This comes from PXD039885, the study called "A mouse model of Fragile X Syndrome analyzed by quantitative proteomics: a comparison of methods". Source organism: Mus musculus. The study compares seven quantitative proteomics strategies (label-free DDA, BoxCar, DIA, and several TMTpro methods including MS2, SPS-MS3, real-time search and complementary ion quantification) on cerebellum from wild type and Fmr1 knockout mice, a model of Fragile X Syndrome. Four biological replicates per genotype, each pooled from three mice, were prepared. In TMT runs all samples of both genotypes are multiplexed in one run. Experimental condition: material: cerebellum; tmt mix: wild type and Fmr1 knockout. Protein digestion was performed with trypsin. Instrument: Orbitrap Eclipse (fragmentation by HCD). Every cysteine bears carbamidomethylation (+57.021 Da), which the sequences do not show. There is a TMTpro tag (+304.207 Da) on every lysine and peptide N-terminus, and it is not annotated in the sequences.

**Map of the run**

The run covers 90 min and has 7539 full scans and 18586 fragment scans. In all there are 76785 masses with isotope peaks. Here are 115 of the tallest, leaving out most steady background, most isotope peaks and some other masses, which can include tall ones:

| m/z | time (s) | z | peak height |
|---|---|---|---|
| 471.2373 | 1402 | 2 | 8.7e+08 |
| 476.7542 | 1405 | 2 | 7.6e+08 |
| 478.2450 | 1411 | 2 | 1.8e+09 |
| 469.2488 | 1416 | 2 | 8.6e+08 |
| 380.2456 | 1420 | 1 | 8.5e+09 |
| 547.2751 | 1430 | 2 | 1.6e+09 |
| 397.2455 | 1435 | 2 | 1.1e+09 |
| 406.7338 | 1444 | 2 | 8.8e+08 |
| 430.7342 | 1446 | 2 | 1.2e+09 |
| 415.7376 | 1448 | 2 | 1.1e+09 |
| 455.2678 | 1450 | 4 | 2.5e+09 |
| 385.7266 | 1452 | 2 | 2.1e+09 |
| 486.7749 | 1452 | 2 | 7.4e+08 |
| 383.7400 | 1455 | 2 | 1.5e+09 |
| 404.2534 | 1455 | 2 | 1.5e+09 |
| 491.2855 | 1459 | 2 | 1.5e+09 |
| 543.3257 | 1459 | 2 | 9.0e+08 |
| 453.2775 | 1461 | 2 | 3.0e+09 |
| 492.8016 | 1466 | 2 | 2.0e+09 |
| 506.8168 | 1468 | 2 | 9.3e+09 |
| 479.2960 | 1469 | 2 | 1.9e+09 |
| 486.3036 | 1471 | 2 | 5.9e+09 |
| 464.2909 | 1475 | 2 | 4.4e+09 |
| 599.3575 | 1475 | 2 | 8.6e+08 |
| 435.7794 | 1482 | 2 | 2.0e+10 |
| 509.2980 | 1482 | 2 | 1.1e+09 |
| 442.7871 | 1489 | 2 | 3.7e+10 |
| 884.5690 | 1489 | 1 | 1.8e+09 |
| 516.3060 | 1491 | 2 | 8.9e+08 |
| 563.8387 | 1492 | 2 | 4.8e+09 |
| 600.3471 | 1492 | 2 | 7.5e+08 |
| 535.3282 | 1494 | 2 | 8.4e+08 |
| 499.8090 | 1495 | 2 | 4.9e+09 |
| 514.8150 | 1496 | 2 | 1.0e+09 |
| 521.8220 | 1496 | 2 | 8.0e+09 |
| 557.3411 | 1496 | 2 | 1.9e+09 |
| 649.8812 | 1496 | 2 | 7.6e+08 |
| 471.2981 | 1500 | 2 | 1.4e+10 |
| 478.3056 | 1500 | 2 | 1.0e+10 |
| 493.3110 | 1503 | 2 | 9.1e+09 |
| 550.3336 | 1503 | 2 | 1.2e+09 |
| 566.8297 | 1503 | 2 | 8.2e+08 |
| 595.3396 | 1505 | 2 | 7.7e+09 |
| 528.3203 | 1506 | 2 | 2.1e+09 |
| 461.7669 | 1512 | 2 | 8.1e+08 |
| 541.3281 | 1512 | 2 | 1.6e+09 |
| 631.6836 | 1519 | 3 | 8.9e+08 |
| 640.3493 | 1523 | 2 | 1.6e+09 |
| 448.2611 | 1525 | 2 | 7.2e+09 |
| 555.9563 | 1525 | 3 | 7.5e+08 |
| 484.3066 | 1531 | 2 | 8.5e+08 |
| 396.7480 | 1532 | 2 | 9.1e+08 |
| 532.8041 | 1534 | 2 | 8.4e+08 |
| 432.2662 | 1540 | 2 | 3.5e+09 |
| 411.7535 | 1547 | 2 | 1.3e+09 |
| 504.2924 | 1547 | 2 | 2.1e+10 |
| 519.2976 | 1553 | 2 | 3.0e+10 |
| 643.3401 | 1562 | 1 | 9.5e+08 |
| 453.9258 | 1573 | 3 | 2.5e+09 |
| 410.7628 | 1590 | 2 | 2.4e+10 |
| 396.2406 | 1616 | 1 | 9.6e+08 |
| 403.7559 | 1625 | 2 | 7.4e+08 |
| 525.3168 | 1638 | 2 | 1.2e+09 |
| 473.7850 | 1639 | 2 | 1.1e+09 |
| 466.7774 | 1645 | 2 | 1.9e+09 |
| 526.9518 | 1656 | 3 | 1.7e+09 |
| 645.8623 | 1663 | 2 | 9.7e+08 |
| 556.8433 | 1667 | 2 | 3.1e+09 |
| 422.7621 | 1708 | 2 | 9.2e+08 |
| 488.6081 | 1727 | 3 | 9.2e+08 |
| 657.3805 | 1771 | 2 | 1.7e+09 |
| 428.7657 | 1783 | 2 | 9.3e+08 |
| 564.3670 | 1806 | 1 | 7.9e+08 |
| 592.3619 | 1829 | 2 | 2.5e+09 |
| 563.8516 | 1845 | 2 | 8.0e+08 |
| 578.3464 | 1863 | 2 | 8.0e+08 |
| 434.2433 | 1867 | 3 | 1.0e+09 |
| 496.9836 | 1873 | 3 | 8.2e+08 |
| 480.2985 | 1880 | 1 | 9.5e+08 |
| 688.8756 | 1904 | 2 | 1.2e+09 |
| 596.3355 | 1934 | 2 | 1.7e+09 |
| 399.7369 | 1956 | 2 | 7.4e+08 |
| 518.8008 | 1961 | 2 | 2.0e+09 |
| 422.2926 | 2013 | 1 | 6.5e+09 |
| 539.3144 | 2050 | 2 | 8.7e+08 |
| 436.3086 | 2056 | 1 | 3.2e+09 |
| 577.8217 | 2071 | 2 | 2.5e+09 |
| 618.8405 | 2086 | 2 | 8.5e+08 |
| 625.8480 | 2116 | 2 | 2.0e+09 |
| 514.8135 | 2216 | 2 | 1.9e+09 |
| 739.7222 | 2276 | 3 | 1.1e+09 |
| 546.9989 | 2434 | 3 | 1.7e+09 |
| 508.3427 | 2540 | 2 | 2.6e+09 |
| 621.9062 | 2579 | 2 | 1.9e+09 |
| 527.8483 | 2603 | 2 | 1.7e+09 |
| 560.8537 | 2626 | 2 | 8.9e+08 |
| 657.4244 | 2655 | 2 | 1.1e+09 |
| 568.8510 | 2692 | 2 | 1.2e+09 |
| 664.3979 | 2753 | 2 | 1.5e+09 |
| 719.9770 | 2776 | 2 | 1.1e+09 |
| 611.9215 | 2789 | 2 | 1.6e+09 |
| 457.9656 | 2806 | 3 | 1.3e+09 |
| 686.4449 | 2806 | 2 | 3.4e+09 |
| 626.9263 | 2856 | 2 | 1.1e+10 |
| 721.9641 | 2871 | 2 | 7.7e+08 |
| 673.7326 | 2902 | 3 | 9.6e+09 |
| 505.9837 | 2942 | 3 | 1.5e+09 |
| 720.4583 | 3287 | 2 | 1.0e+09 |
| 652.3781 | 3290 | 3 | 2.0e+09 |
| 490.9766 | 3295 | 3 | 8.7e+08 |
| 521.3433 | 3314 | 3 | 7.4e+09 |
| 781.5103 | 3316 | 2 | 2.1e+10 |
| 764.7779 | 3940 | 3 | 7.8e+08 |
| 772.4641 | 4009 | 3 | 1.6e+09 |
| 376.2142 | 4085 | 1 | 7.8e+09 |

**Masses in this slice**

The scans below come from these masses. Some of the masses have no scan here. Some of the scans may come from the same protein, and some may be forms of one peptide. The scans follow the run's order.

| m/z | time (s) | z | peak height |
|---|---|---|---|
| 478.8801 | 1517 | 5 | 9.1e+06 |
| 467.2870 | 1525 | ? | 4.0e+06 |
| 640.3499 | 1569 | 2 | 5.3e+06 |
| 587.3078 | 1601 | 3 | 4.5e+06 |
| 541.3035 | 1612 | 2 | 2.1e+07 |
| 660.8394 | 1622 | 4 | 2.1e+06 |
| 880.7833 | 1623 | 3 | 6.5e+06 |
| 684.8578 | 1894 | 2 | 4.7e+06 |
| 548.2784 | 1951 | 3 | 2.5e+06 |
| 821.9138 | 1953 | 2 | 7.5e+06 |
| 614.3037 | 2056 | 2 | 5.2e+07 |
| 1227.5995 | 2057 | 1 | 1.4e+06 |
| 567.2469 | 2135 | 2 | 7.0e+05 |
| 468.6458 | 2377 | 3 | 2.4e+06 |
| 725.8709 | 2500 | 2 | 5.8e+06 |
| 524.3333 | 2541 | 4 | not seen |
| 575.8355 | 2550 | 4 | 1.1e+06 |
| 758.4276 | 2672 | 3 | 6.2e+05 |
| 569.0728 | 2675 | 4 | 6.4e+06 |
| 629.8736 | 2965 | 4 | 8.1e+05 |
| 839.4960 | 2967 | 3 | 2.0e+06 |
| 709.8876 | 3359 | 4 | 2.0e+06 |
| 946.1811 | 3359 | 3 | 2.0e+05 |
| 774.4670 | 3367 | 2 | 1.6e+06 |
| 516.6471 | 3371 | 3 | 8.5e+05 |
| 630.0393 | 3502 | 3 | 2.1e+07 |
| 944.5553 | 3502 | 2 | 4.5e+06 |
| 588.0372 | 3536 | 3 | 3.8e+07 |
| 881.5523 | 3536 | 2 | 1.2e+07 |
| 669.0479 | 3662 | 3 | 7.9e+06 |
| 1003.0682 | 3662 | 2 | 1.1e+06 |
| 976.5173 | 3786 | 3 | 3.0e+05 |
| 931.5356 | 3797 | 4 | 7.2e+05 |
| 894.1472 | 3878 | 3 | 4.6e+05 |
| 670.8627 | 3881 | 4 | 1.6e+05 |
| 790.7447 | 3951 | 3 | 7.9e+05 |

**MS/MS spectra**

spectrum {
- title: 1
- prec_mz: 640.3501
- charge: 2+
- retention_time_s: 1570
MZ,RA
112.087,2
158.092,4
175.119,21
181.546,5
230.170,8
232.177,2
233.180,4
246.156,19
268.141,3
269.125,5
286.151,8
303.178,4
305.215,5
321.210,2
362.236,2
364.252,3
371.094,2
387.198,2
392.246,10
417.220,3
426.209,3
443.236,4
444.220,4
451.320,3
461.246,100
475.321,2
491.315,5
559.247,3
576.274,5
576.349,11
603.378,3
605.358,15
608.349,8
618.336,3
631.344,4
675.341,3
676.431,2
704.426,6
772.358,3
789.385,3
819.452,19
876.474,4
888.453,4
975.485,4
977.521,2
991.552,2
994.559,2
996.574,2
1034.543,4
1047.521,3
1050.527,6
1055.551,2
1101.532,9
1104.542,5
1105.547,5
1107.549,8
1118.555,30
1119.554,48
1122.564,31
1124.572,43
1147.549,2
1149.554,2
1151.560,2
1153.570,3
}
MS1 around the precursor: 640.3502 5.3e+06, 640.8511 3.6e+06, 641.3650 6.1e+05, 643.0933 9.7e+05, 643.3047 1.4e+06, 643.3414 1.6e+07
Candidate sequences:
- SVNVDGTQR - confident, 99%
From: Propionyl-CoA carboxylase alpha chain, mitochondrial (Pcca, Q91ZA3)
Assignments:
112.087 → R-NH3 immonium
158.092 → y1-NH3+
175.119 → y1+
286.151 → y2-NH3+
303.178 → y2+
305.215 → whole tag
364.252 → a1+
387.198 → y3-NH3+
392.246 → b1+
443.236 → y4-H2O+
444.220 → y4-NH3+
461.246 → y4+
491.315 → b2+
559.247 → y5-NH3+
576.274 → y5+
605.358 → b3+
631.344 → prec-H2O++
675.341 → y6+
676.431 → a4+
704.426 → b4+
772.358 → y7-NH3+
789.385 → y7+
819.452 → b5+
876.474 → b6+
888.453 → y8+
977.521 → b7+

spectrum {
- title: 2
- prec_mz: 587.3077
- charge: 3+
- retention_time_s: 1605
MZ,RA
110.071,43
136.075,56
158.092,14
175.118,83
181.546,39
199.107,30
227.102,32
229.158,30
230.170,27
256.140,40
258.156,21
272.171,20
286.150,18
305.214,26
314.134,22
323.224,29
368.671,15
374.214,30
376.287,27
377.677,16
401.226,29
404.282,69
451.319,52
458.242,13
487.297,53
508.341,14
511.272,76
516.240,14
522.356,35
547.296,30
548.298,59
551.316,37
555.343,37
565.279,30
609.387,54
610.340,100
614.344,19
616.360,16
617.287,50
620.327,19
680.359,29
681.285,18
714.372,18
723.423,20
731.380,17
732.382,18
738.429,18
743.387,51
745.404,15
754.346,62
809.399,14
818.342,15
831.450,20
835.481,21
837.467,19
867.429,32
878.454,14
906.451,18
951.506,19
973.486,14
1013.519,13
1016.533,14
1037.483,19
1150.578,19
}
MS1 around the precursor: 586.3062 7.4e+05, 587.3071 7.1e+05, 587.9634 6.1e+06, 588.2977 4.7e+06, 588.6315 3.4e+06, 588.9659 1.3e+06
Candidate sequences:
- VM[Oxidation]EENNIVHQAR - confident, 99%
From: Oxysterol-binding protein (Osbpl7, A2A716)
Assignments:
110.071 → H immonium
158.092 → y1-NH3+
175.118 → y1+
256.140 → y4++
305.214 → whole tag
374.214 → y3+
376.287 → a1+
404.282 → b1+
511.272 → y4+
551.316 → b2+
610.340 → y5+
616.360 → b3-CH4SO+
680.359 → b3+
723.423 → y6+
745.404 → b4-CH4SO+
809.399 → b4+
837.467 → y7+
951.506 → y8+
973.486 → b6-CH4SO+
1037.483 → b6+
1150.578 → b7+

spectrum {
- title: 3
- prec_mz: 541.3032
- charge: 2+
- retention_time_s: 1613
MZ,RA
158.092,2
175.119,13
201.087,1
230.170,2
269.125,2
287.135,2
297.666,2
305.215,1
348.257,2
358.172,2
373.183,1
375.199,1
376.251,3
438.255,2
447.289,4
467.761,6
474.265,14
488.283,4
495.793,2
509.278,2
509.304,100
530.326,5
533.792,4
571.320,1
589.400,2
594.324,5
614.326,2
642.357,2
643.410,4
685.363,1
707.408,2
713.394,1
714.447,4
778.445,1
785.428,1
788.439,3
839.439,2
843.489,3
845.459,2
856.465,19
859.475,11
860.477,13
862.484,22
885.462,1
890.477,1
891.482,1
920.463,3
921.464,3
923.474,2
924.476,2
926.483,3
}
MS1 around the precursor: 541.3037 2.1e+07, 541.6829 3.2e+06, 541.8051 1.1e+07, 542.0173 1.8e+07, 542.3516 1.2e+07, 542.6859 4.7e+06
Candidate sequences:
- AAM[Oxidation]LAER - fairly confident, 90%
From: Dynamin-3 (Dnm3, Q8BZ98)
Assignments:
158.092 → y1-NH3+
175.119 → y1+
287.135 → y2-NH3+
305.215 → whole tag
348.257 → a1+
358.172 → y3-NH3+
375.199 → y3+
376.251 → b1+
447.289 → b2+
488.283 → y4+
509.304 → prec-CH4SO++
530.326 → b3-CH4SO+
571.320 → y5-CH4SO+
594.324 → b3+
642.357 → y6-CH4SO+
643.410 → b4-CH4SO+
707.408 → b4+
714.447 → b5-CH4SO+
778.445 → b5+
843.489 → b6-CH4SO+

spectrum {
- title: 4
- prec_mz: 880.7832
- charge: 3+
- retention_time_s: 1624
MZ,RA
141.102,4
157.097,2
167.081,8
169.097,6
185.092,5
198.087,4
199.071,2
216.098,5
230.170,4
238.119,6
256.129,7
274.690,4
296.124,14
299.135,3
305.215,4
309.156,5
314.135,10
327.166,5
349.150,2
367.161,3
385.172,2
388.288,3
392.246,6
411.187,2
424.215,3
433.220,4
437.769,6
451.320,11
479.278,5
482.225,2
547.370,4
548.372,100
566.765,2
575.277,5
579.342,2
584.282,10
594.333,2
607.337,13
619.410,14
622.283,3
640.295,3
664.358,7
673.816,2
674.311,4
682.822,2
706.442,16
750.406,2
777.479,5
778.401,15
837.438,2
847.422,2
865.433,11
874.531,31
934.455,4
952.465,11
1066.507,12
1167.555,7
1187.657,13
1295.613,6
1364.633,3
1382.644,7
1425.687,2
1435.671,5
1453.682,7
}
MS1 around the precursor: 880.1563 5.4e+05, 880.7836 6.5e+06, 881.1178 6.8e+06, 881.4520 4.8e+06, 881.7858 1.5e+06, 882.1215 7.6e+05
Candidate sequences:
- SSQGNSSNTQSAPSEPASAPK - confident, 99%
From: Protein kinase C binding protein 1 (Zmynd8, Q80Y82)
Assignments:
141.102 → int(AP-CO)
157.097 → int(PS-CO)
167.081 → int(PS-H2O)
169.097 → int(AP)
185.092 → int(PS)
198.087 → int(SQ-H2O)
216.098 → int(SQ)
238.119 → int(SAP-H2O)
256.129 → int(SAP)
274.690 → y2++
296.124 → int(PSE-H2O)
305.215 → whole tag
314.135 → int(PSE)
327.166 → int(PASA)
385.172 → int(APSE)
392.246 → b1+
411.187 → int(PSEP)
437.769 → y6++
451.320 → y1+
479.278 → b2+
482.225 → int(PSEPA)
548.372 → y2+
579.342 → a3+
594.333 → y9++
607.337 → b3+
619.410 → y3+
664.358 → b4+
706.442 → y4+
750.406 → a5+
777.479 → y5+
778.401 → b5+
837.438 → a6+
847.422 → b6-H2O+
865.433 → b6+
874.531 → y6+
934.455 → b7-H2O+
952.465 → b7+
1066.507 → b8+
1167.555 → b9+
1187.657 → y9+
1295.613 → b10+
1364.633 → b11-H2O+
1382.644 → b11+
1425.687 → a12+
1435.671 → b12-H2O+
1453.682 → b12+

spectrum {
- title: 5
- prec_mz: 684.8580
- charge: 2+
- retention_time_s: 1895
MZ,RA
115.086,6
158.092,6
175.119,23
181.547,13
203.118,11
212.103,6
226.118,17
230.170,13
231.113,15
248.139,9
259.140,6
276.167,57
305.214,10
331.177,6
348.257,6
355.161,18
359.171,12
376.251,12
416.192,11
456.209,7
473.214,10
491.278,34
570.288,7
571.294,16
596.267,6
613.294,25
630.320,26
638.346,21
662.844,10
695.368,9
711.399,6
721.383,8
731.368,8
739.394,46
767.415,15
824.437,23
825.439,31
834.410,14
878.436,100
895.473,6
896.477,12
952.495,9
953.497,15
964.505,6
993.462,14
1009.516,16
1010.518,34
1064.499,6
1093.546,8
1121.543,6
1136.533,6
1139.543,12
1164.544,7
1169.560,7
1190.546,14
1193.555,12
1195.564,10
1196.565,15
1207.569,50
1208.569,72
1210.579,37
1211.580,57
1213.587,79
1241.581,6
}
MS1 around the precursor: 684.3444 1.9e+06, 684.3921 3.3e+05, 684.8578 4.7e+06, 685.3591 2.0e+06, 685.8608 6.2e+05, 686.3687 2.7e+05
Candidate sequences:
- AN[Deamidated]FTPQETR - confident, 99%
From: Breast carcinoma-amplified sequence 1 homolog (Bcas1, Q80YN3)
Assignments:
158.092 → y1-NH3+
175.119 → y1+
259.140 → y2-NH3+
276.167 → y2+
305.214 → whole tag
348.257 → a1+
355.161 → int(PQE)
376.251 → b1+
456.209 → int(TPQE)
491.278 → b2+
613.294 → y5-NH3+
630.320 → y5+
638.346 → b3+
711.399 → a4+
721.383 → b4-H2O+
731.368 → y6+
739.394 → b4+
878.436 → y7+
964.505 → b6+
993.462 → y8+
1093.546 → b7+

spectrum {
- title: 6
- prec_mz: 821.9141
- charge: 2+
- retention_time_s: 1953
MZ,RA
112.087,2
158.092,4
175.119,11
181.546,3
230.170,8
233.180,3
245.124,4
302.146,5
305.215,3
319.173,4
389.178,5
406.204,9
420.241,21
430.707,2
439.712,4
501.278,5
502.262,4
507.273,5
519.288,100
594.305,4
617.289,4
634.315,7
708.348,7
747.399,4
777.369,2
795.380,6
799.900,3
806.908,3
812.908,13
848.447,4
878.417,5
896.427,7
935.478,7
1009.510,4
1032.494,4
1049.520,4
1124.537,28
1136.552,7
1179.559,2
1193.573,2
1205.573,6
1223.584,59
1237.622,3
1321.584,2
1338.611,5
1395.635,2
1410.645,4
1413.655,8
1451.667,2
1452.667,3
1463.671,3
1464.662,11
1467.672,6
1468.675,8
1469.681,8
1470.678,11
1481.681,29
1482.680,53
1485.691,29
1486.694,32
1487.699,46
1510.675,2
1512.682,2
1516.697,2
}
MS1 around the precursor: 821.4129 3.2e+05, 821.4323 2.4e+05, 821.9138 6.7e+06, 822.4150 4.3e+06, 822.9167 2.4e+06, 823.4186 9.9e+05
Candidate sequences:
- DSSNSTLDLSGSR - confident, 99%
From: Protein kinase C binding protein 1 (Zmynd8, Q80Y82)
Assignments:
112.087 → R-NH3 immonium
158.092 → y1-NH3+
175.119 → y1+
245.124 → y2-NH3+
302.146 → y3-NH3+
305.215 → whole tag
319.173 → y3+
389.178 → y4-NH3+
406.204 → y4+
420.241 → b1+
501.278 → y5-H2O+
502.262 → y5-NH3+
507.273 → b2+
519.288 → y5+
594.305 → b3+
617.289 → y6-NH3+
634.315 → y6+
708.348 → b4+
747.399 → y7+
777.369 → b5-H2O+
795.380 → b5+
812.908 → prec-H2O++
848.447 → y8+
878.417 → b6-H2O+
896.427 → b6+
935.478 → y9+
1009.510 → b7+
1032.494 → y10-NH3+
1049.520 → y10+
1124.537 → b8+
1136.552 → y11+
1205.573 → y12-H2O+
1223.584 → y12+
1237.622 → b9+

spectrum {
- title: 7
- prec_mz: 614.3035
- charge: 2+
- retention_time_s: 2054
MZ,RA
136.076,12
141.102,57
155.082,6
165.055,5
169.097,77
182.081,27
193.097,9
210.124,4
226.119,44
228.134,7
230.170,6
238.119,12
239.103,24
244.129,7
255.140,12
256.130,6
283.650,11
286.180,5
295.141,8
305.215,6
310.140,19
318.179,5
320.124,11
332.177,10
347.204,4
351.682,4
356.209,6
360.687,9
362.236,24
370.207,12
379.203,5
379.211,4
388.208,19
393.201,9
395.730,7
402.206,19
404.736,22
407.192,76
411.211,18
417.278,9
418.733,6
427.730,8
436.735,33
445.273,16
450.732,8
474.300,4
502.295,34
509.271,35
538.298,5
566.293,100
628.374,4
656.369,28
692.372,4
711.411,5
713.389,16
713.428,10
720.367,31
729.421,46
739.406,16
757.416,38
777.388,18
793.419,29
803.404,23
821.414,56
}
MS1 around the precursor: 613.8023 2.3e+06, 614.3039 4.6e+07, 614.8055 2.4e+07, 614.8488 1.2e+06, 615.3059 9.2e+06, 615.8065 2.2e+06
Candidate sequences:
- GM[Oxidation]GPGTPAGY - confident, 99%
From: Splicing factor, proline- and glutamine-rich (Sfpq, Q8VIJ6)
Assignments:
136.076 → Y immonium
182.081 → y1+
226.119 → int(PAG)
238.119 → int(PGT-H2O)
239.103 → y2+
256.130 → int(PGT)
305.215 → whole tag
310.140 → y3+
362.236 → b1+
407.192 → y4+
445.273 → b2-CH4SO+
502.295 → b3-CH4SO+
509.271 → b2+
538.298 → a3+
566.293 → b3+
656.369 → b5-CH4SO+
692.372 → a5+
720.367 → b5+
757.416 → b6-CH4SO+
793.419 → a6+
803.404 → b6-H2O+
821.414 → b6+

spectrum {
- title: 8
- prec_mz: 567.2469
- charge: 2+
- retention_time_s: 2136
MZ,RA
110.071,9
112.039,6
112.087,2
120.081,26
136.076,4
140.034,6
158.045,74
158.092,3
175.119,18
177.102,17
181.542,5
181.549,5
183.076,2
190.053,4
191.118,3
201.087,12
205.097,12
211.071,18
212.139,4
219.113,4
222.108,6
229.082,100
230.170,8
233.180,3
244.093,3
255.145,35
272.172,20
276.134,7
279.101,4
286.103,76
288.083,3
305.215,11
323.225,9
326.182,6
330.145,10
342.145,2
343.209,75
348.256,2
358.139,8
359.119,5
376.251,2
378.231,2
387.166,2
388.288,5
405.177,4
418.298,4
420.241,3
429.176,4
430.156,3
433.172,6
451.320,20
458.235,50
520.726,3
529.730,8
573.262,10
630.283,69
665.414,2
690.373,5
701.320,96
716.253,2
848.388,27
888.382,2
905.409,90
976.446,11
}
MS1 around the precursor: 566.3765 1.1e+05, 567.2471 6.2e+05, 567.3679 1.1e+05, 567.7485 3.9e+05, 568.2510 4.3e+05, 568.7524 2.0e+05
Candidate sequences: unidentified

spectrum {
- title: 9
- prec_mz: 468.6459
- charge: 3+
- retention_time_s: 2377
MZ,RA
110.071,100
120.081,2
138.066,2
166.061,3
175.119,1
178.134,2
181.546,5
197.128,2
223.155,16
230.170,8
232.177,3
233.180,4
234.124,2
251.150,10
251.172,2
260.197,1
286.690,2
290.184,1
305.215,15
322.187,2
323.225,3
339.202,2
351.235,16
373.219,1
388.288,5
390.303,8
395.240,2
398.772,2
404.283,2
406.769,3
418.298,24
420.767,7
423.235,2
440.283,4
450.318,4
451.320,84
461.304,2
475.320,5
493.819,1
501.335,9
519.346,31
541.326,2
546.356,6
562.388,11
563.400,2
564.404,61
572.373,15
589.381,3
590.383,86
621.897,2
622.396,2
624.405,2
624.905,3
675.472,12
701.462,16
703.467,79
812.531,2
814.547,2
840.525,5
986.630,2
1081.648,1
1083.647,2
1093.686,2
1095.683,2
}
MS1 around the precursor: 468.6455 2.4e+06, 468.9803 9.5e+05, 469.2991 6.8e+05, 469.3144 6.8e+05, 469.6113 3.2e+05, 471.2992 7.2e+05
Candidate sequences:
- IVSVHLK - doubtful, 35%
- another sequence or form - leaning, 65%
From: Biotin--protein ligase (Hlcs, Q920N2), if the peptide is right
Assignments:
110.071 → H immonium
223.155 → int(HL-CO)
251.150 → int(HL)
305.215 → whole tag
351.235 → y3++
390.303 → a1+
418.298 → b1+
420.767 → b5++
423.235 → int(VSVH)
451.320 → y1+
493.819 → y6++
564.404 → y2+
675.472 → a4+
701.462 → y3+
703.467 → b4+
812.531 → a5+
840.525 → b5+
986.630 → y6+

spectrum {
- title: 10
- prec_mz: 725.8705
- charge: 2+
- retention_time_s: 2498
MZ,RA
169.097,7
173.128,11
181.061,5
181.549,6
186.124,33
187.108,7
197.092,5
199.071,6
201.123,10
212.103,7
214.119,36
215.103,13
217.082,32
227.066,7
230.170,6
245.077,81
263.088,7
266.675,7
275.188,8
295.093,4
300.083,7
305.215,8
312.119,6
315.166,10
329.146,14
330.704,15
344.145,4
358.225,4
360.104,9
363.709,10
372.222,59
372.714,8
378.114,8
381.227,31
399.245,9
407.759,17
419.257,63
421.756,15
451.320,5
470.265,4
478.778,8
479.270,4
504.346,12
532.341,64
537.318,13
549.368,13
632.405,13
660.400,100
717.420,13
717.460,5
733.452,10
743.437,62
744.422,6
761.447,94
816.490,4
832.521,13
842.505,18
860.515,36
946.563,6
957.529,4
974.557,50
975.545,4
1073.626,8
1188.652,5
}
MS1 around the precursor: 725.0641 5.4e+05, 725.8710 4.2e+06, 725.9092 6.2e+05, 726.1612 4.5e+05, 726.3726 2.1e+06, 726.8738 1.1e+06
Candidate sequences:
- NLQTVNVDEN[Deamidated] - confident, 99%
From: Large ribosomal subunit protein eL31 (Rpl31, P62900)
Assignments:
173.128 → int(TV-CO)
186.124 → int(VN-CO)
187.108 → int(VD-CO)
201.123 → int(TV)
214.119 → int(VN)
215.103 → int(VD)
245.077 → y2-H2O+
263.088 → y2+
305.215 → whole tag
315.166 → int(TVN)
329.146 → int(NVD)
344.145 → int(VDE)
360.104 → y3-H2O+
378.114 → y3+
419.257 → b1+
504.346 → a2+
532.341 → b2+
632.405 → a3+
660.400 → b3+
733.452 → a4+
743.437 → b4-H2O+
744.422 → b4-NH3+
761.447 → b4+
832.521 → a5+
842.505 → b5-H2O+
860.515 → b5+
946.563 → a6+
957.529 → b6-NH3+
974.557 → b6+
1073.626 → b7+
1188.652 → b8+

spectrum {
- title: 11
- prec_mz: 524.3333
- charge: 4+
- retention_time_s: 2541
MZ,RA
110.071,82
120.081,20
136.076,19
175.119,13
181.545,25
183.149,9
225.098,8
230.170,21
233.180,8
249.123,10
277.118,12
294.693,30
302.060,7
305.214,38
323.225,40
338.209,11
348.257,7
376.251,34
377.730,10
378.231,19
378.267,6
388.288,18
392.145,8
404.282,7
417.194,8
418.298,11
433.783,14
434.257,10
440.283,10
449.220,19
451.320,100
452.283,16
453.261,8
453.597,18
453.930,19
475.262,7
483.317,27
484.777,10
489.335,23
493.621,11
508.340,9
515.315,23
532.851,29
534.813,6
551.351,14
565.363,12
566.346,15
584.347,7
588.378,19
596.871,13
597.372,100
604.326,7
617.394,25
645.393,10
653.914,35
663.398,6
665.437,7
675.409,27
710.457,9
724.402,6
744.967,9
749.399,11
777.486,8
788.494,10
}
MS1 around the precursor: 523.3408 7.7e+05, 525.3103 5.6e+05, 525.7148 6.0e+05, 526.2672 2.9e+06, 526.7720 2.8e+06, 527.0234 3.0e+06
Candidate sequences:
- KEVVEILSHK - confident, 99%
From: Delphilin (Grid2ip, Q0QWG9)
Assignments:
110.071 → H immonium
225.098 → int(SH)
294.693 → y2++
305.214 → whole tag
338.209 → y3++
433.783 → b2++
451.320 → y1+
483.317 → b3++
532.851 → b4++
588.378 → y2+
597.372 → b5++
653.914 → b6++
675.409 → y3+
710.457 → b7++
744.967 → b8-H2O++
788.494 → y4+

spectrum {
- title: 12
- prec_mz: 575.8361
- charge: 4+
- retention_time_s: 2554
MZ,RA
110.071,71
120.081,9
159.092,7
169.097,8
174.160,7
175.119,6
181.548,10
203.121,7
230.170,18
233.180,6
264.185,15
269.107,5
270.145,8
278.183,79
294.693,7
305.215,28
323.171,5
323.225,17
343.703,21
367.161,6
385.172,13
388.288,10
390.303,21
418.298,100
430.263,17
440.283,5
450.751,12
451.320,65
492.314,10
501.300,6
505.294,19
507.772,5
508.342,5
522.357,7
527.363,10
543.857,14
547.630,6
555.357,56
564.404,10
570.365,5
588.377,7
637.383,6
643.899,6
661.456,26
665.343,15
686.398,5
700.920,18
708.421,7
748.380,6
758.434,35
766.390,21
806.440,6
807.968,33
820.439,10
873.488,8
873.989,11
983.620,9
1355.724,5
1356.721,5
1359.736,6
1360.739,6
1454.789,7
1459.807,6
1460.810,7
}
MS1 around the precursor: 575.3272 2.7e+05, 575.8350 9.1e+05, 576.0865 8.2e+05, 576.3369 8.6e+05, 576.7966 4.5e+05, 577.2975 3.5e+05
Candidate sequences:
- IHMVDNFRPPQPLK - confident, 99%
From: Carbonic anhydrase 7 (Ca7, Q9ERQ8)
Assignments:
110.071 → H immonium
120.081 → F immonium
269.107 → int(HM)
278.183 → b2++
305.215 → whole tag
323.171 → int(PPQ)
343.703 → b3++
390.303 → a1+
418.298 → b1+
450.751 → b5++
451.320 → y1+
492.314 → y6++
507.772 → b6++
527.363 → a2+
555.357 → b2+
564.404 → y2+
570.365 → y7++
643.899 → y8++
661.456 → y3+
686.398 → b3+
700.920 → y9++
758.434 → y10++
807.968 → y11++
820.439 → b11++
873.488 → y12++
873.989 → y12++ isotope
983.620 → y6+

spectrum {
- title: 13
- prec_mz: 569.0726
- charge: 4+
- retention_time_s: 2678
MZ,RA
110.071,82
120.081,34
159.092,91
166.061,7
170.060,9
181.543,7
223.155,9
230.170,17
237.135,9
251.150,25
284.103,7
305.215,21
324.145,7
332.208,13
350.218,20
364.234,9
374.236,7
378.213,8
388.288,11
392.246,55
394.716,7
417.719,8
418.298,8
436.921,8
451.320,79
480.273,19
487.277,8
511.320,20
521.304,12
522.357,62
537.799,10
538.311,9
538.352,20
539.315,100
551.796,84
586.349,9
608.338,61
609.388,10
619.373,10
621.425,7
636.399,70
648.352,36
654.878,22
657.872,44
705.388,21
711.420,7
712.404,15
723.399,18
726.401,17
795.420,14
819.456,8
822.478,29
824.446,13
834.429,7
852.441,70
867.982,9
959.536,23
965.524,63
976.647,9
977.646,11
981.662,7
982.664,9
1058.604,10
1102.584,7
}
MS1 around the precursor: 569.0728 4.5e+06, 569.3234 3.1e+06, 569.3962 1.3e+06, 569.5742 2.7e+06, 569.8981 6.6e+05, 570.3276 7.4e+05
Candidate sequences:
- SFPSELHLVHWNAK - confident, 99%
From: Carbonic anhydrase 7 (Ca7, Q9ERQ8)
Assignments:
110.071 → H immonium
120.081 → F immonium
159.092 → W immonium
223.155 → int(LH-CO)
237.135 → int(VH)
251.150 → int(LH)
305.215 → whole tag
324.145 → int(HW)
350.218 → int(HLV)
364.234 → int(LHL)
392.246 → b1+
436.921 → y8+++
451.320 → y1+
480.273 → y5++
487.277 → int(HLVH)
511.320 → a2+
521.304 → b2-H2O+
522.357 → y2+
539.315 → b2+
551.796 → b7++
586.349 → y7++
608.338 → b8++
619.373 → y3-NH3+
636.399 → y3+
654.878 → y8++
657.872 → b9++
705.388 → b4-H2O+
711.420 → y9++
723.399 → b4+
726.401 → b10++
822.478 → y4+
824.446 → a5+
834.429 → b5-H2O+
852.441 → b5+
867.982 → y12++
959.536 → y5+
965.524 → b6+
1058.604 → y6+
1102.584 → b7+

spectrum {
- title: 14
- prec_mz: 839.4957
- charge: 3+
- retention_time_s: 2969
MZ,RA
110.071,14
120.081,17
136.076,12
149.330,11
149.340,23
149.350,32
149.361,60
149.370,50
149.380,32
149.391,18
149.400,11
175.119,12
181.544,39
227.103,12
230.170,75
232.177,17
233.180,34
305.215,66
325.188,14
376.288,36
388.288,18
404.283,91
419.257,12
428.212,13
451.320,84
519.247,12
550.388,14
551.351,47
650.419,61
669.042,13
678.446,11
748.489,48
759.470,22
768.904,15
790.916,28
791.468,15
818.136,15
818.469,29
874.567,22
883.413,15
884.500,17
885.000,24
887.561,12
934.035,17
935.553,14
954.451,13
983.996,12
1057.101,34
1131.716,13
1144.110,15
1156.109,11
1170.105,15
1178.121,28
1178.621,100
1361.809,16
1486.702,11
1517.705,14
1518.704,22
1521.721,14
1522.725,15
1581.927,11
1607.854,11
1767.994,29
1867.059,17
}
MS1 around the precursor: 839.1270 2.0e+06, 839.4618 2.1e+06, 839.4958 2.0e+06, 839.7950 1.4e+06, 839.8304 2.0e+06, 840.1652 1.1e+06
Candidate sequences:
- VFVVGESYTVVQRPSLK - confident, 99%
From: Inositol-tetrakisphosphate 1-kinase (Itpk1, Q8BYN3)
Assignments:
120.081 → F immonium
136.076 → Y immonium
305.215 → whole tag
376.288 → a1+
404.283 → b1+
451.320 → y1+
551.351 → b2+
650.419 → b3+
748.489 → y4+
791.468 → y11++
884.500 → y13++
885.000 → b13++
887.561 → y5-NH3+
934.035 → y14++
935.553 → b6+
1057.101 → y16++
1131.716 → y7+
1581.927 → y11+
1767.994 → y13+
1867.059 → y14+

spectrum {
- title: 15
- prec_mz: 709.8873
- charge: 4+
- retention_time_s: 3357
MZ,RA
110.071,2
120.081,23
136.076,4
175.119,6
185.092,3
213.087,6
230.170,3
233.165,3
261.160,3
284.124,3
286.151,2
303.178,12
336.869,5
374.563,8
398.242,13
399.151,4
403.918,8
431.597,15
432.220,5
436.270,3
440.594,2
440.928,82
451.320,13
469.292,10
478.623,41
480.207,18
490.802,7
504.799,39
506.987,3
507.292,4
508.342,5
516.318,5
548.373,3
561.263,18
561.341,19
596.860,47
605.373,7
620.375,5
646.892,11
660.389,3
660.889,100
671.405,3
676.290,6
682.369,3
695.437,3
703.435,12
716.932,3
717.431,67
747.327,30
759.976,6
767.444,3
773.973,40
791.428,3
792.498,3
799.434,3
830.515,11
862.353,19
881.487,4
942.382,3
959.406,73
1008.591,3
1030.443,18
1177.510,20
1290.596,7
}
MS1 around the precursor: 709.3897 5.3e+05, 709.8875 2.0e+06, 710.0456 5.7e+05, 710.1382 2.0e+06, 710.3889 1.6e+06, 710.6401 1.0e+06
Candidate sequences:
- RLEPAHLAQLLLFAPDADEEQR - confident, 99%
From: Delphilin (Grid2ip, Q0QWG9)
Assignments:
110.071 → H immonium
120.081 → F immonium
175.119 → y1+
185.092 → int(PD-CO)
213.087 → int(PD)
233.165 → int(LF-CO)
261.160 → int(LF)
284.124 → int(APD)
286.151 → y2-NH3+
303.178 → y2+
336.869 → b6+++
374.563 → b7+++
398.242 → b8+++
399.151 → int(PDAD)
432.220 → y3+
436.270 → b5++
440.928 → b9+++
478.623 → b10+++
480.207 → y8++
504.799 → b6++
516.318 → b11+++
561.263 → y4+
561.341 → b7++
596.860 → b8++
660.889 → b9++
676.290 → y5+
703.435 → b3+
717.431 → b10++
747.327 → y6+
773.973 → b11++
830.515 → b12++
862.353 → y7+
942.382 → y8-NH3+
959.406 → y8+
1008.591 → b6+
1030.443 → y9+
1177.510 → y10+
1290.596 → y11+

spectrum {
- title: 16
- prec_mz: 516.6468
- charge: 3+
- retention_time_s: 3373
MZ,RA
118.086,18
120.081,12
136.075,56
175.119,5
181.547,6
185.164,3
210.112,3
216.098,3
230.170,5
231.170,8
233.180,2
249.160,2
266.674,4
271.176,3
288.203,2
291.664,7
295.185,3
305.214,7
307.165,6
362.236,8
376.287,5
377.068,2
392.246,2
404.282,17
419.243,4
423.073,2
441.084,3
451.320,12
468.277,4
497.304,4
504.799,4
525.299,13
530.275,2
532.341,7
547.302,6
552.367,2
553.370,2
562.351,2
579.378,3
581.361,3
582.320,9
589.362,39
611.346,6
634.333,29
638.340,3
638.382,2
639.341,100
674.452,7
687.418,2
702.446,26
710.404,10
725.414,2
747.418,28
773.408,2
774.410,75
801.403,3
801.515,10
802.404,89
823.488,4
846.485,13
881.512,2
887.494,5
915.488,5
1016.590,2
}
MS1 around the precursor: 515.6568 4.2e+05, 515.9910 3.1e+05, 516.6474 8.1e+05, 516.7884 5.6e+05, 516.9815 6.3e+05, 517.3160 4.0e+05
Candidate sequences:
- VQGLVISQMLR - confident, 99%
From: Vacuolar protein sorting-associated protein 51 homolog (Vps51, Q3UVL4)
Assignments:
175.119 → y1+
271.176 → y2-NH3+
288.203 → y2+
305.214 → whole tag
376.287 → a1+
404.282 → b1+
419.243 → y3+
530.275 → y4-NH3+
532.341 → b2+
547.302 → y4+
589.362 → b3+
634.333 → y5+
674.452 → a4+
702.446 → b4+
747.418 → y6+
801.515 → b5+
846.485 → y7+
1016.590 → y9+

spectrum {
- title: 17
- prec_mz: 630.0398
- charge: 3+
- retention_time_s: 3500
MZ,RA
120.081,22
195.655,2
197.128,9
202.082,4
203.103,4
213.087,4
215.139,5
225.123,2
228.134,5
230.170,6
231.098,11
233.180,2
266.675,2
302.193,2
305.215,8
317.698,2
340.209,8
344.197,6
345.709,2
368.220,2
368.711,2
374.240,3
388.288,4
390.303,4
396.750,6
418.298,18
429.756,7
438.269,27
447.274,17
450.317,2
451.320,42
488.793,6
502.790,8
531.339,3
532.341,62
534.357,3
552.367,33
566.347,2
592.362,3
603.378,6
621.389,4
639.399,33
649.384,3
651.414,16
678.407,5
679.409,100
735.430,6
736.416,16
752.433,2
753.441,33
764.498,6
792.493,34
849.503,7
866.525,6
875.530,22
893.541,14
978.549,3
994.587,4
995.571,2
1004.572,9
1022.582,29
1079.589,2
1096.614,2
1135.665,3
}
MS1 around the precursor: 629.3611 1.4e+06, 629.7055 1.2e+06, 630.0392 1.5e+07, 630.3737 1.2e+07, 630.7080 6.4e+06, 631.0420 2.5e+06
Candidate sequences:
- INFLTELNSTK - confident, 99%
From: Delphilin (Grid2ip, Q0QWG9)
Assignments:
120.081 → F immonium
197.128 → int(LT-H2O)
202.082 → int(NS)
203.103 → int(TE-CO)
213.087 → int(TE-H2O)
215.139 → int(LT)
228.134 → int(LN)
231.098 → int(TE)
305.215 → whole tag
368.220 → y4-H2O++
368.711 → y4-NH3++
390.303 → a1+
418.298 → b1+
451.320 → y1+
532.341 → b2+
534.357 → y2-H2O+
552.367 → y2+
621.389 → y3-H2O+
639.399 → y3+
651.414 → a3+
679.409 → b3+
735.430 → y4-H2O+
736.416 → y4-NH3+
753.441 → y4+
764.498 → a4+
792.493 → b4+
849.503 → y5-NH3+
866.525 → y5+
875.530 → b5-H2O+
893.541 → b5+
978.549 → y6-NH3+
994.587 → a6+
995.571 → y6+
1004.572 → b6-H2O+
1022.582 → b6+
1079.589 → y7-NH3+
1096.614 → y7+
1135.665 → b7+

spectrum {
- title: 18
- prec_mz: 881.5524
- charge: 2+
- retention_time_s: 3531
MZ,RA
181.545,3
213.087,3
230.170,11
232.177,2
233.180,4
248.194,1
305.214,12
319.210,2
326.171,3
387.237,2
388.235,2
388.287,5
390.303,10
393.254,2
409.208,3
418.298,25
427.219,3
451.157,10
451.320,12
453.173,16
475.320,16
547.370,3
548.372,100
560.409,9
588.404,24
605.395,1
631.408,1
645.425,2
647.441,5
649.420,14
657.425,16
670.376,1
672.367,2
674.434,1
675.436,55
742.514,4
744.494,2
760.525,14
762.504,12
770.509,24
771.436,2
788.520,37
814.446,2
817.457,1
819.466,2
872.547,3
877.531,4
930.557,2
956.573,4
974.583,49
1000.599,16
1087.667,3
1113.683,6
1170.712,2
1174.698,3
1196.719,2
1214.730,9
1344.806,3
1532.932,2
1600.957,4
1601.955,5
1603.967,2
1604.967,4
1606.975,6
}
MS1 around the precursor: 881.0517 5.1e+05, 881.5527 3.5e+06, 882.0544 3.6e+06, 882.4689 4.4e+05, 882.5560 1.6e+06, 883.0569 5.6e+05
Candidate sequences:
- LGLSIPDLTPK - confident, 99%
From: Transmembrane protein 65 (Tmem65, Q4VAE3)
Assignments:
213.087 → int(PD)
305.214 → whole tag
326.171 → int(IPD)
390.303 → a1+
418.298 → b1+
427.219 → int(PDLT)
451.320 → y1+
475.320 → b2+
548.372 → y2+
560.409 → a3+
588.404 → b3+
631.408 → y3-H2O+
647.441 → a4+
649.420 → y3+
657.425 → b4-H2O+
675.436 → b4+
744.494 → y4-H2O+
760.525 → a5+
762.504 → y4+
770.509 → b5-H2O+
788.520 → b5+
872.547 → prec-H2O++
877.531 → y5+
956.573 → y6-H2O+
974.583 → y6+
1000.599 → b7+
1087.667 → y7+
1113.683 → b8+
1174.698 → y8+
1196.719 → b9-H2O+
1214.730 → b9+
1344.806 → y10+

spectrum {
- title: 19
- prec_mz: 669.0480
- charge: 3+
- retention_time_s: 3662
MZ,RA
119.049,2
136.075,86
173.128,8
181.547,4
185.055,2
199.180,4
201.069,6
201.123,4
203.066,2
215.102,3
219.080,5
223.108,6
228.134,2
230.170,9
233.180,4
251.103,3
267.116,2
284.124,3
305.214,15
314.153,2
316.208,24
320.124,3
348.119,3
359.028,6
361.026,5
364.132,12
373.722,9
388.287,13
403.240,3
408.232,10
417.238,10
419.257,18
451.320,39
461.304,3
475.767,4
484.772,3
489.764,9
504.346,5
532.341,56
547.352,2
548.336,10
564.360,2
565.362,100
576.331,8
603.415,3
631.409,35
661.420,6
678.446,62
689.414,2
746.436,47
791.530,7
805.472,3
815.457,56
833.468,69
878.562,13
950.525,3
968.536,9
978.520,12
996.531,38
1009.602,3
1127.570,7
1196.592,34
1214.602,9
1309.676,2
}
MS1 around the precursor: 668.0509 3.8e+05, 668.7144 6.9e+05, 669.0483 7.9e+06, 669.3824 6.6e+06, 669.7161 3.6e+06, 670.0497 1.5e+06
Candidate sequences:
- NLVDSYMSIINK - confident, 99%
From: Dynamin-3 (Dnm3, Q8BZ98)
Assignments:
136.075 → Y immonium
173.128 → int(SI-CO)
185.055 → int(DS-H2O)
201.069 → int(MS-H2O)
201.123 → int(SI)
203.066 → int(DS)
215.102 → int(VD)
219.080 → int(MS)
223.108 → int(SY-CO)
228.134 → int(IN)
251.103 → int(SY)
305.214 → whole tag
419.257 → b1+
451.320 → y1+
504.346 → a2+
532.341 → b2+
547.352 → y2-H2O+
548.336 → y2-NH3+
565.362 → y2+
603.415 → a3+
631.409 → b3+
661.420 → y3-NH3+
678.446 → y3+
746.436 → b4+
791.530 → y4+
805.472 → a5+
815.457 → b5-H2O+
833.468 → b5+
878.562 → y5+
968.536 → a6+
978.520 → b6-H2O+
996.531 → b6+
1009.602 → y6+
1127.570 → b7+
1196.592 → b8-H2O+
1214.602 → b8+
1309.676 → b9-H2O+

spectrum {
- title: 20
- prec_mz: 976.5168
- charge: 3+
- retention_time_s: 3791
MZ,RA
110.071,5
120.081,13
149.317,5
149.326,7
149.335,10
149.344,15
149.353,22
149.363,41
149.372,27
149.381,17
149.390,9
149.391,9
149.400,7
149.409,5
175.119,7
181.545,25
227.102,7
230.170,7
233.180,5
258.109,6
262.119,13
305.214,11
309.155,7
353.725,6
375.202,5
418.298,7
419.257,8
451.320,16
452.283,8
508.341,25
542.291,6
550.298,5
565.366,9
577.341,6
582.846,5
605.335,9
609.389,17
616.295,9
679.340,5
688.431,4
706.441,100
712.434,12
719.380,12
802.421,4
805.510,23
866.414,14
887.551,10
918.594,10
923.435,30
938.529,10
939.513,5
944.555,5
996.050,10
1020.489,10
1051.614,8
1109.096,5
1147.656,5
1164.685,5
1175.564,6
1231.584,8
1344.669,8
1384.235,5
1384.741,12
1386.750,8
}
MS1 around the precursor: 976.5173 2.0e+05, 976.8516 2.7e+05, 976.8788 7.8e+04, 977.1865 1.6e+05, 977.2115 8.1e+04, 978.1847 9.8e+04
Candidate sequences:
- NWNM[Oxidation]GPPGGLQEFNFIVPTGK - confident, 99%
From: Far upstream element-binding protein 1 (Fubp1, Q91WJ8)
Assignments:
120.081 → F immonium
258.109 → int(QE)
262.119 → int(FN)
305.214 → whole tag
309.155 → int(GPPG)
353.725 → y4++
375.202 → int(NFI)
419.257 → b1+
451.320 → y1+
508.341 → y2+
550.298 → int(PPGGLQ)
577.341 → a2+
605.335 → b2+
609.389 → y3+
688.431 → y4-H2O+
706.441 → y4+
719.380 → b3+
802.421 → b4-CH4SO+
805.510 → y5+
866.414 → b4+
918.594 → y6+
923.435 → b5+
1020.489 → b6+
1231.584 → b9+
1344.669 → b10+

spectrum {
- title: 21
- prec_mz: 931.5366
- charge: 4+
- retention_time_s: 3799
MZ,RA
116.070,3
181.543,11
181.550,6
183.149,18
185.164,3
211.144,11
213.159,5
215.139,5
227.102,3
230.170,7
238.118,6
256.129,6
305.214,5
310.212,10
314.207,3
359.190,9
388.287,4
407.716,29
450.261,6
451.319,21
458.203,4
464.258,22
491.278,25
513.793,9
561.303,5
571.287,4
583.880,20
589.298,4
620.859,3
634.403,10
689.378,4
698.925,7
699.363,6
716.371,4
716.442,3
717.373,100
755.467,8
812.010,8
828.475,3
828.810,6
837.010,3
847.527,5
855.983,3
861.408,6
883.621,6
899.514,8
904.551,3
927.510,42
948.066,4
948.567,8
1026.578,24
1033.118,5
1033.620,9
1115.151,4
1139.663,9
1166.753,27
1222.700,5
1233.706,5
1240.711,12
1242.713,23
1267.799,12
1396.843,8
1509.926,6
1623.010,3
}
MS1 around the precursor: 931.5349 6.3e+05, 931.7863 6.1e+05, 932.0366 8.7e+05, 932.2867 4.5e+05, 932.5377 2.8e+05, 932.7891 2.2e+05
Candidate sequences:
- GEPEPIVLTPGTYGLSNALLETPWKK - confident, 99%
From: Transport and Golgi organization 2 homolog (Tango2, P54797)
Assignments:
183.149 → int(PI-CO)
185.164 → int(IV-CO)
211.144 → int(PI)
213.159 → int(IV)
215.139 → int(LT)
227.102 → int(EP)
238.118 → int(TPG-H2O)
256.129 → int(TPG)
305.214 → whole tag
310.212 → int(PIV)
314.207 → int(VLT)
451.319 → y1+
491.278 → b2+
583.880 → y4++
589.298 → int(PGTYGL)
634.403 → y5++
689.378 → a4+
698.925 → y6++
699.363 → b4-H2O+
716.442 → int(PWK)
717.373 → b4+
755.467 → y7++
812.010 → y8++
828.475 → y17+++
828.810 → y17+++ isotope
847.527 → y9++
883.621 → y2+
899.514 → a6+
904.551 → y10++
927.510 → b6+
948.066 → y11++
948.567 → y11++ isotope
1026.578 → b7+
1033.118 → y13++
1033.620 → y13++ isotope
1139.663 → b8+
1166.753 → y4+
1222.700 → b9-H2O+
1233.706 → y17-NH3++
1240.711 → b9+
1267.799 → y5+
1396.843 → y6+
1509.926 → y7+
1623.010 → y8+

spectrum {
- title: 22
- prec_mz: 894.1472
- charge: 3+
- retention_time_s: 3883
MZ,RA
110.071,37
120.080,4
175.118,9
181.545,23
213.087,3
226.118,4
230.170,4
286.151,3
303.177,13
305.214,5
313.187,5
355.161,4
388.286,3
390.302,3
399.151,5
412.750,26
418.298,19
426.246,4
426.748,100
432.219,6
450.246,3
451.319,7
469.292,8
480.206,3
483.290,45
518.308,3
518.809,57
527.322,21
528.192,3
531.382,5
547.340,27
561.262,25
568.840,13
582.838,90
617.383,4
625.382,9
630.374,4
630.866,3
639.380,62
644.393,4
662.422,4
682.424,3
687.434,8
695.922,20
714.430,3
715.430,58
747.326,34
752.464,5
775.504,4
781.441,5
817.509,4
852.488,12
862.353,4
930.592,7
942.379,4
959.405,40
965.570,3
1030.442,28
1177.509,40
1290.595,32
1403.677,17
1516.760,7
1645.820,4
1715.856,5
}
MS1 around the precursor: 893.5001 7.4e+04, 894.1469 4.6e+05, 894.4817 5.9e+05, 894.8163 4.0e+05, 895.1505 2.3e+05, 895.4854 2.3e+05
Against scan 15, the neutral mass is about 156.10 Da lighter. The peaks in common include that scan's y4+, y6+, y7+, y8+, y8++, y9+, y10+ and y11+. Moved by the same mass, divided by the ion's charge: that scan's b3+ to 547.340 (b2+ here), b6+ to 852.488 (b5+ here), b6++ to 426.748 (b5++ here), b7++ to 483.290 (b6++ here), b8++ to 518.809 (b7++ here).
Candidate sequences:
- LEPAHLAQLLLFAPDADEEQR - confident, 99%
From: Delphilin (Grid2ip, Q0QWG9)
Assignments:
110.071 → H immonium
120.080 → F immonium
175.118 → y1+
213.087 → int(PD)
286.151 → y2-NH3+
303.177 → y2+
305.214 → whole tag
313.187 → int(LAQ)
355.161 → int(APDA)
390.302 → a1+
399.151 → int(PDAD)
418.298 → b1+
426.748 → b5++
432.219 → y3+
450.246 → int(HLAQ)
480.206 → y8++
483.290 → b6++
518.809 → b7++
528.192 → int(PDADE)
547.340 → b2+
561.262 → y4+
582.838 → b8++
630.374 → b9-H2O++
630.866 → b9-NH3++
639.380 → b9++
644.393 → b3+
687.434 → a4+
695.922 → b10++
715.430 → b4+
747.326 → y6+
752.464 → b11++
852.488 → b5+
862.353 → y7+
942.379 → y8-NH3+
959.405 → y8+
965.570 → b6+
1030.442 → y9+
1177.509 → y10+
1290.595 → y11+
1403.677 → y12+
1516.760 → y13+
1715.856 → y15+

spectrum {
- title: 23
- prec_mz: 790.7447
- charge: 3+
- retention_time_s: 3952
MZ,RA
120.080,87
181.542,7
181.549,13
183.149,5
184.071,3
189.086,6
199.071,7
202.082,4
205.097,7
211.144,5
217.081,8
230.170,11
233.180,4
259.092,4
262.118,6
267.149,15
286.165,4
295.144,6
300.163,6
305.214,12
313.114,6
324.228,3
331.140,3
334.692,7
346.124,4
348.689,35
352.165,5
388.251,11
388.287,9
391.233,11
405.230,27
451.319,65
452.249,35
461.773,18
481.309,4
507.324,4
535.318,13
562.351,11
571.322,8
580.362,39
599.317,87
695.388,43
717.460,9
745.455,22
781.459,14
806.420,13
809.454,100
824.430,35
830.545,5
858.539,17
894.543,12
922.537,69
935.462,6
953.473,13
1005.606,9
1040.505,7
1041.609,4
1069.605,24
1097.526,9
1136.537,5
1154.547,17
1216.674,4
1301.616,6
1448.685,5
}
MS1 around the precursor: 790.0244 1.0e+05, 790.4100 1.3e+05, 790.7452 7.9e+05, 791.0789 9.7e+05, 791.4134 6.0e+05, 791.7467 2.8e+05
Candidate sequences:
- M[Oxidation]FPLIFFGGSEEDEK - confident, 99%
From: Transmembrane protein 65 (Tmem65, Q4VAE3)
Assignments:
120.080 → F immonium
183.149 → int(PL-CO)
184.071 → int(GGS-H2O)
189.086 → int(SE-CO)
199.071 → int(SE-H2O)
202.082 → int(GGS)
205.097 → int(FG)
211.144 → int(PL)
217.081 → int(SE)
259.092 → int(EE)
262.118 → int(FGG)
267.149 → int(FF-CO)
295.144 → int(FF)
305.214 → whole tag
324.228 → int(PLI)
346.124 → int(SEE)
352.165 → int(FFG)
451.319 → y1+
452.249 → b1+
535.318 → b2-CH4SO+
562.351 → y2-H2O+
571.322 → a2+
580.362 → y2+
599.317 → b2+
695.388 → y3+
745.455 → b4-CH4SO+
781.459 → a4+
806.420 → y4-H2O+
809.454 → b4+
824.430 → y4+
858.539 → b5-CH4SO+
894.543 → a5+
922.537 → b5+
935.462 → y5-H2O+
953.473 → y5+
1005.606 → b6-CH4SO+
1040.505 → y6+
1041.609 → a6+
1069.605 → b6+
1097.526 → y7+
1136.537 → y8-H2O+
1154.547 → y8+
1216.674 → b7+
1301.616 → y9+
1448.685 → y10+

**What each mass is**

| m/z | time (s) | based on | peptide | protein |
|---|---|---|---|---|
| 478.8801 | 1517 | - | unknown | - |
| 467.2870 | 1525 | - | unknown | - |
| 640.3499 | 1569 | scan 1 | SVNVDGTQR | Pcca |
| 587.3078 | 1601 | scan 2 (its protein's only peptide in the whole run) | VM[Oxidation]EENNIVHQAR | Osbpl7 (rests on one peptide) |
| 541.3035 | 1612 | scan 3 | AAM[Oxidation]LAER | Dnm3 |
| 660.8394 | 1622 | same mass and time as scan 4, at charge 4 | SSQGNSSNTQSAPSEPASAPK | Zmynd8 |
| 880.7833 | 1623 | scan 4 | SSQGNSSNTQSAPSEPASAPK | Zmynd8 |
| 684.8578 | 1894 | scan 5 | AN[Deamidated]FTPQETR | Bcas1 |
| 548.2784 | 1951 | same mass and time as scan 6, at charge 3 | DSSNSTLDLSGSR | Zmynd8 |
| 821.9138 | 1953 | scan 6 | DSSNSTLDLSGSR | Zmynd8 |
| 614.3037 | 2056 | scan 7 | GM[Oxidation]GPGTPAGY | Sfpq |
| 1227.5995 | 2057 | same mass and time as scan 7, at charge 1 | GM[Oxidation]GPGTPAGY | Sfpq |
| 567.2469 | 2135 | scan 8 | unknown | - |
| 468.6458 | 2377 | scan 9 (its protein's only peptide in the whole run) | IVSVHLK (only a guess) | Hlcs, if the peptide is right (rests on one peptide) |
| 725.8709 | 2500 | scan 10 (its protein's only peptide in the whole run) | NLQTVNVDEN[Deamidated] | Rpl31 (rests on one peptide) |
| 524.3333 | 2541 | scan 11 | KEVVEILSHK | Grid2ip |
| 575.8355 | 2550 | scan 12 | IHMVDNFRPPQPLK | Ca7 |
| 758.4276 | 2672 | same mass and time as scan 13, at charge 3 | SFPSELHLVHWNAK | Ca7 |
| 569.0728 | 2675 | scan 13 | SFPSELHLVHWNAK | Ca7 |
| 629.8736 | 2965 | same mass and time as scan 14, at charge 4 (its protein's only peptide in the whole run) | VFVVGESYTVVQRPSLK | Itpk1 (rests on one peptide) |
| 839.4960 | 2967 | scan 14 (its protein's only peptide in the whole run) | VFVVGESYTVVQRPSLK | Itpk1 (rests on one peptide) |
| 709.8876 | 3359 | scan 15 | RLEPAHLAQLLLFAPDADEEQR | Grid2ip |
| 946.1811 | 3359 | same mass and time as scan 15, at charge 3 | RLEPAHLAQLLLFAPDADEEQR | Grid2ip |
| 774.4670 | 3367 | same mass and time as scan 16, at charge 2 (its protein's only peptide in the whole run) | VQGLVISQMLR | Vps51 (rests on one peptide) |
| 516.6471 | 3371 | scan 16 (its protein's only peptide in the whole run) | VQGLVISQMLR | Vps51 (rests on one peptide) |
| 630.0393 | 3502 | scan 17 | INFLTELNSTK | Grid2ip |
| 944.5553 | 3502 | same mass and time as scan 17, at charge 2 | INFLTELNSTK | Grid2ip |
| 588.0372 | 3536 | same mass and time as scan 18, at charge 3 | LGLSIPDLTPK | Tmem65 |
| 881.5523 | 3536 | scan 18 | LGLSIPDLTPK | Tmem65 |
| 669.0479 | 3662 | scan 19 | NLVDSYMSIINK | Dnm3 |
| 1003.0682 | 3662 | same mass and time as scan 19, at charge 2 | NLVDSYMSIINK | Dnm3 |
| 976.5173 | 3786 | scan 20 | NWNM[Oxidation]GPPGGLQEFNFIVPTGK | Fubp1 |
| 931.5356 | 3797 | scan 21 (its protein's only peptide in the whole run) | GEPEPIVLTPGTYGLSNALLETPWKK | Tango2 (rests on one peptide) |
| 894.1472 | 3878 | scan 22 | LEPAHLAQLLLFAPDADEEQR | Grid2ip |
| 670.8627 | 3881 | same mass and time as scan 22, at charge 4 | LEPAHLAQLLLFAPDADEEQR | Grid2ip |
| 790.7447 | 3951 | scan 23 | M[Oxidation]FPLIFFGGSEEDEK | Tmem65 |

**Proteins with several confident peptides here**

- Scans 3 and 19: 2 peptides of Dynamin-3 (Dnm3, Q8BZ98). These scans cover residues 250-256 and 658-669 of its 863 residues.
- Scans 4 and 6: 2 peptides of Protein kinase C binding protein 1 (Zmynd8, Q80Y82). These scans cover residues 1121-1141 and 1152-1164 of its 1255 residues.
- Scans 11, 15, 17 and 22: 4 peptides of Delphilin (Grid2ip, Q0QWG9). These scans cover residues 881-890, 920-941 and 1037-1047 of its 1203 residues.
- Scans 12 and 13: 2 peptides of Carbonic anhydrase 7 (Ca7, Q9ERQ8). These scans cover residues 115-128 and 241-254 of its 264 residues.
- Scans 18 and 23: 2 peptides of Transmembrane protein 65 (Tmem65, Q4VAE3). These scans cover residues 178-188 and 215-229 of its 234 residues.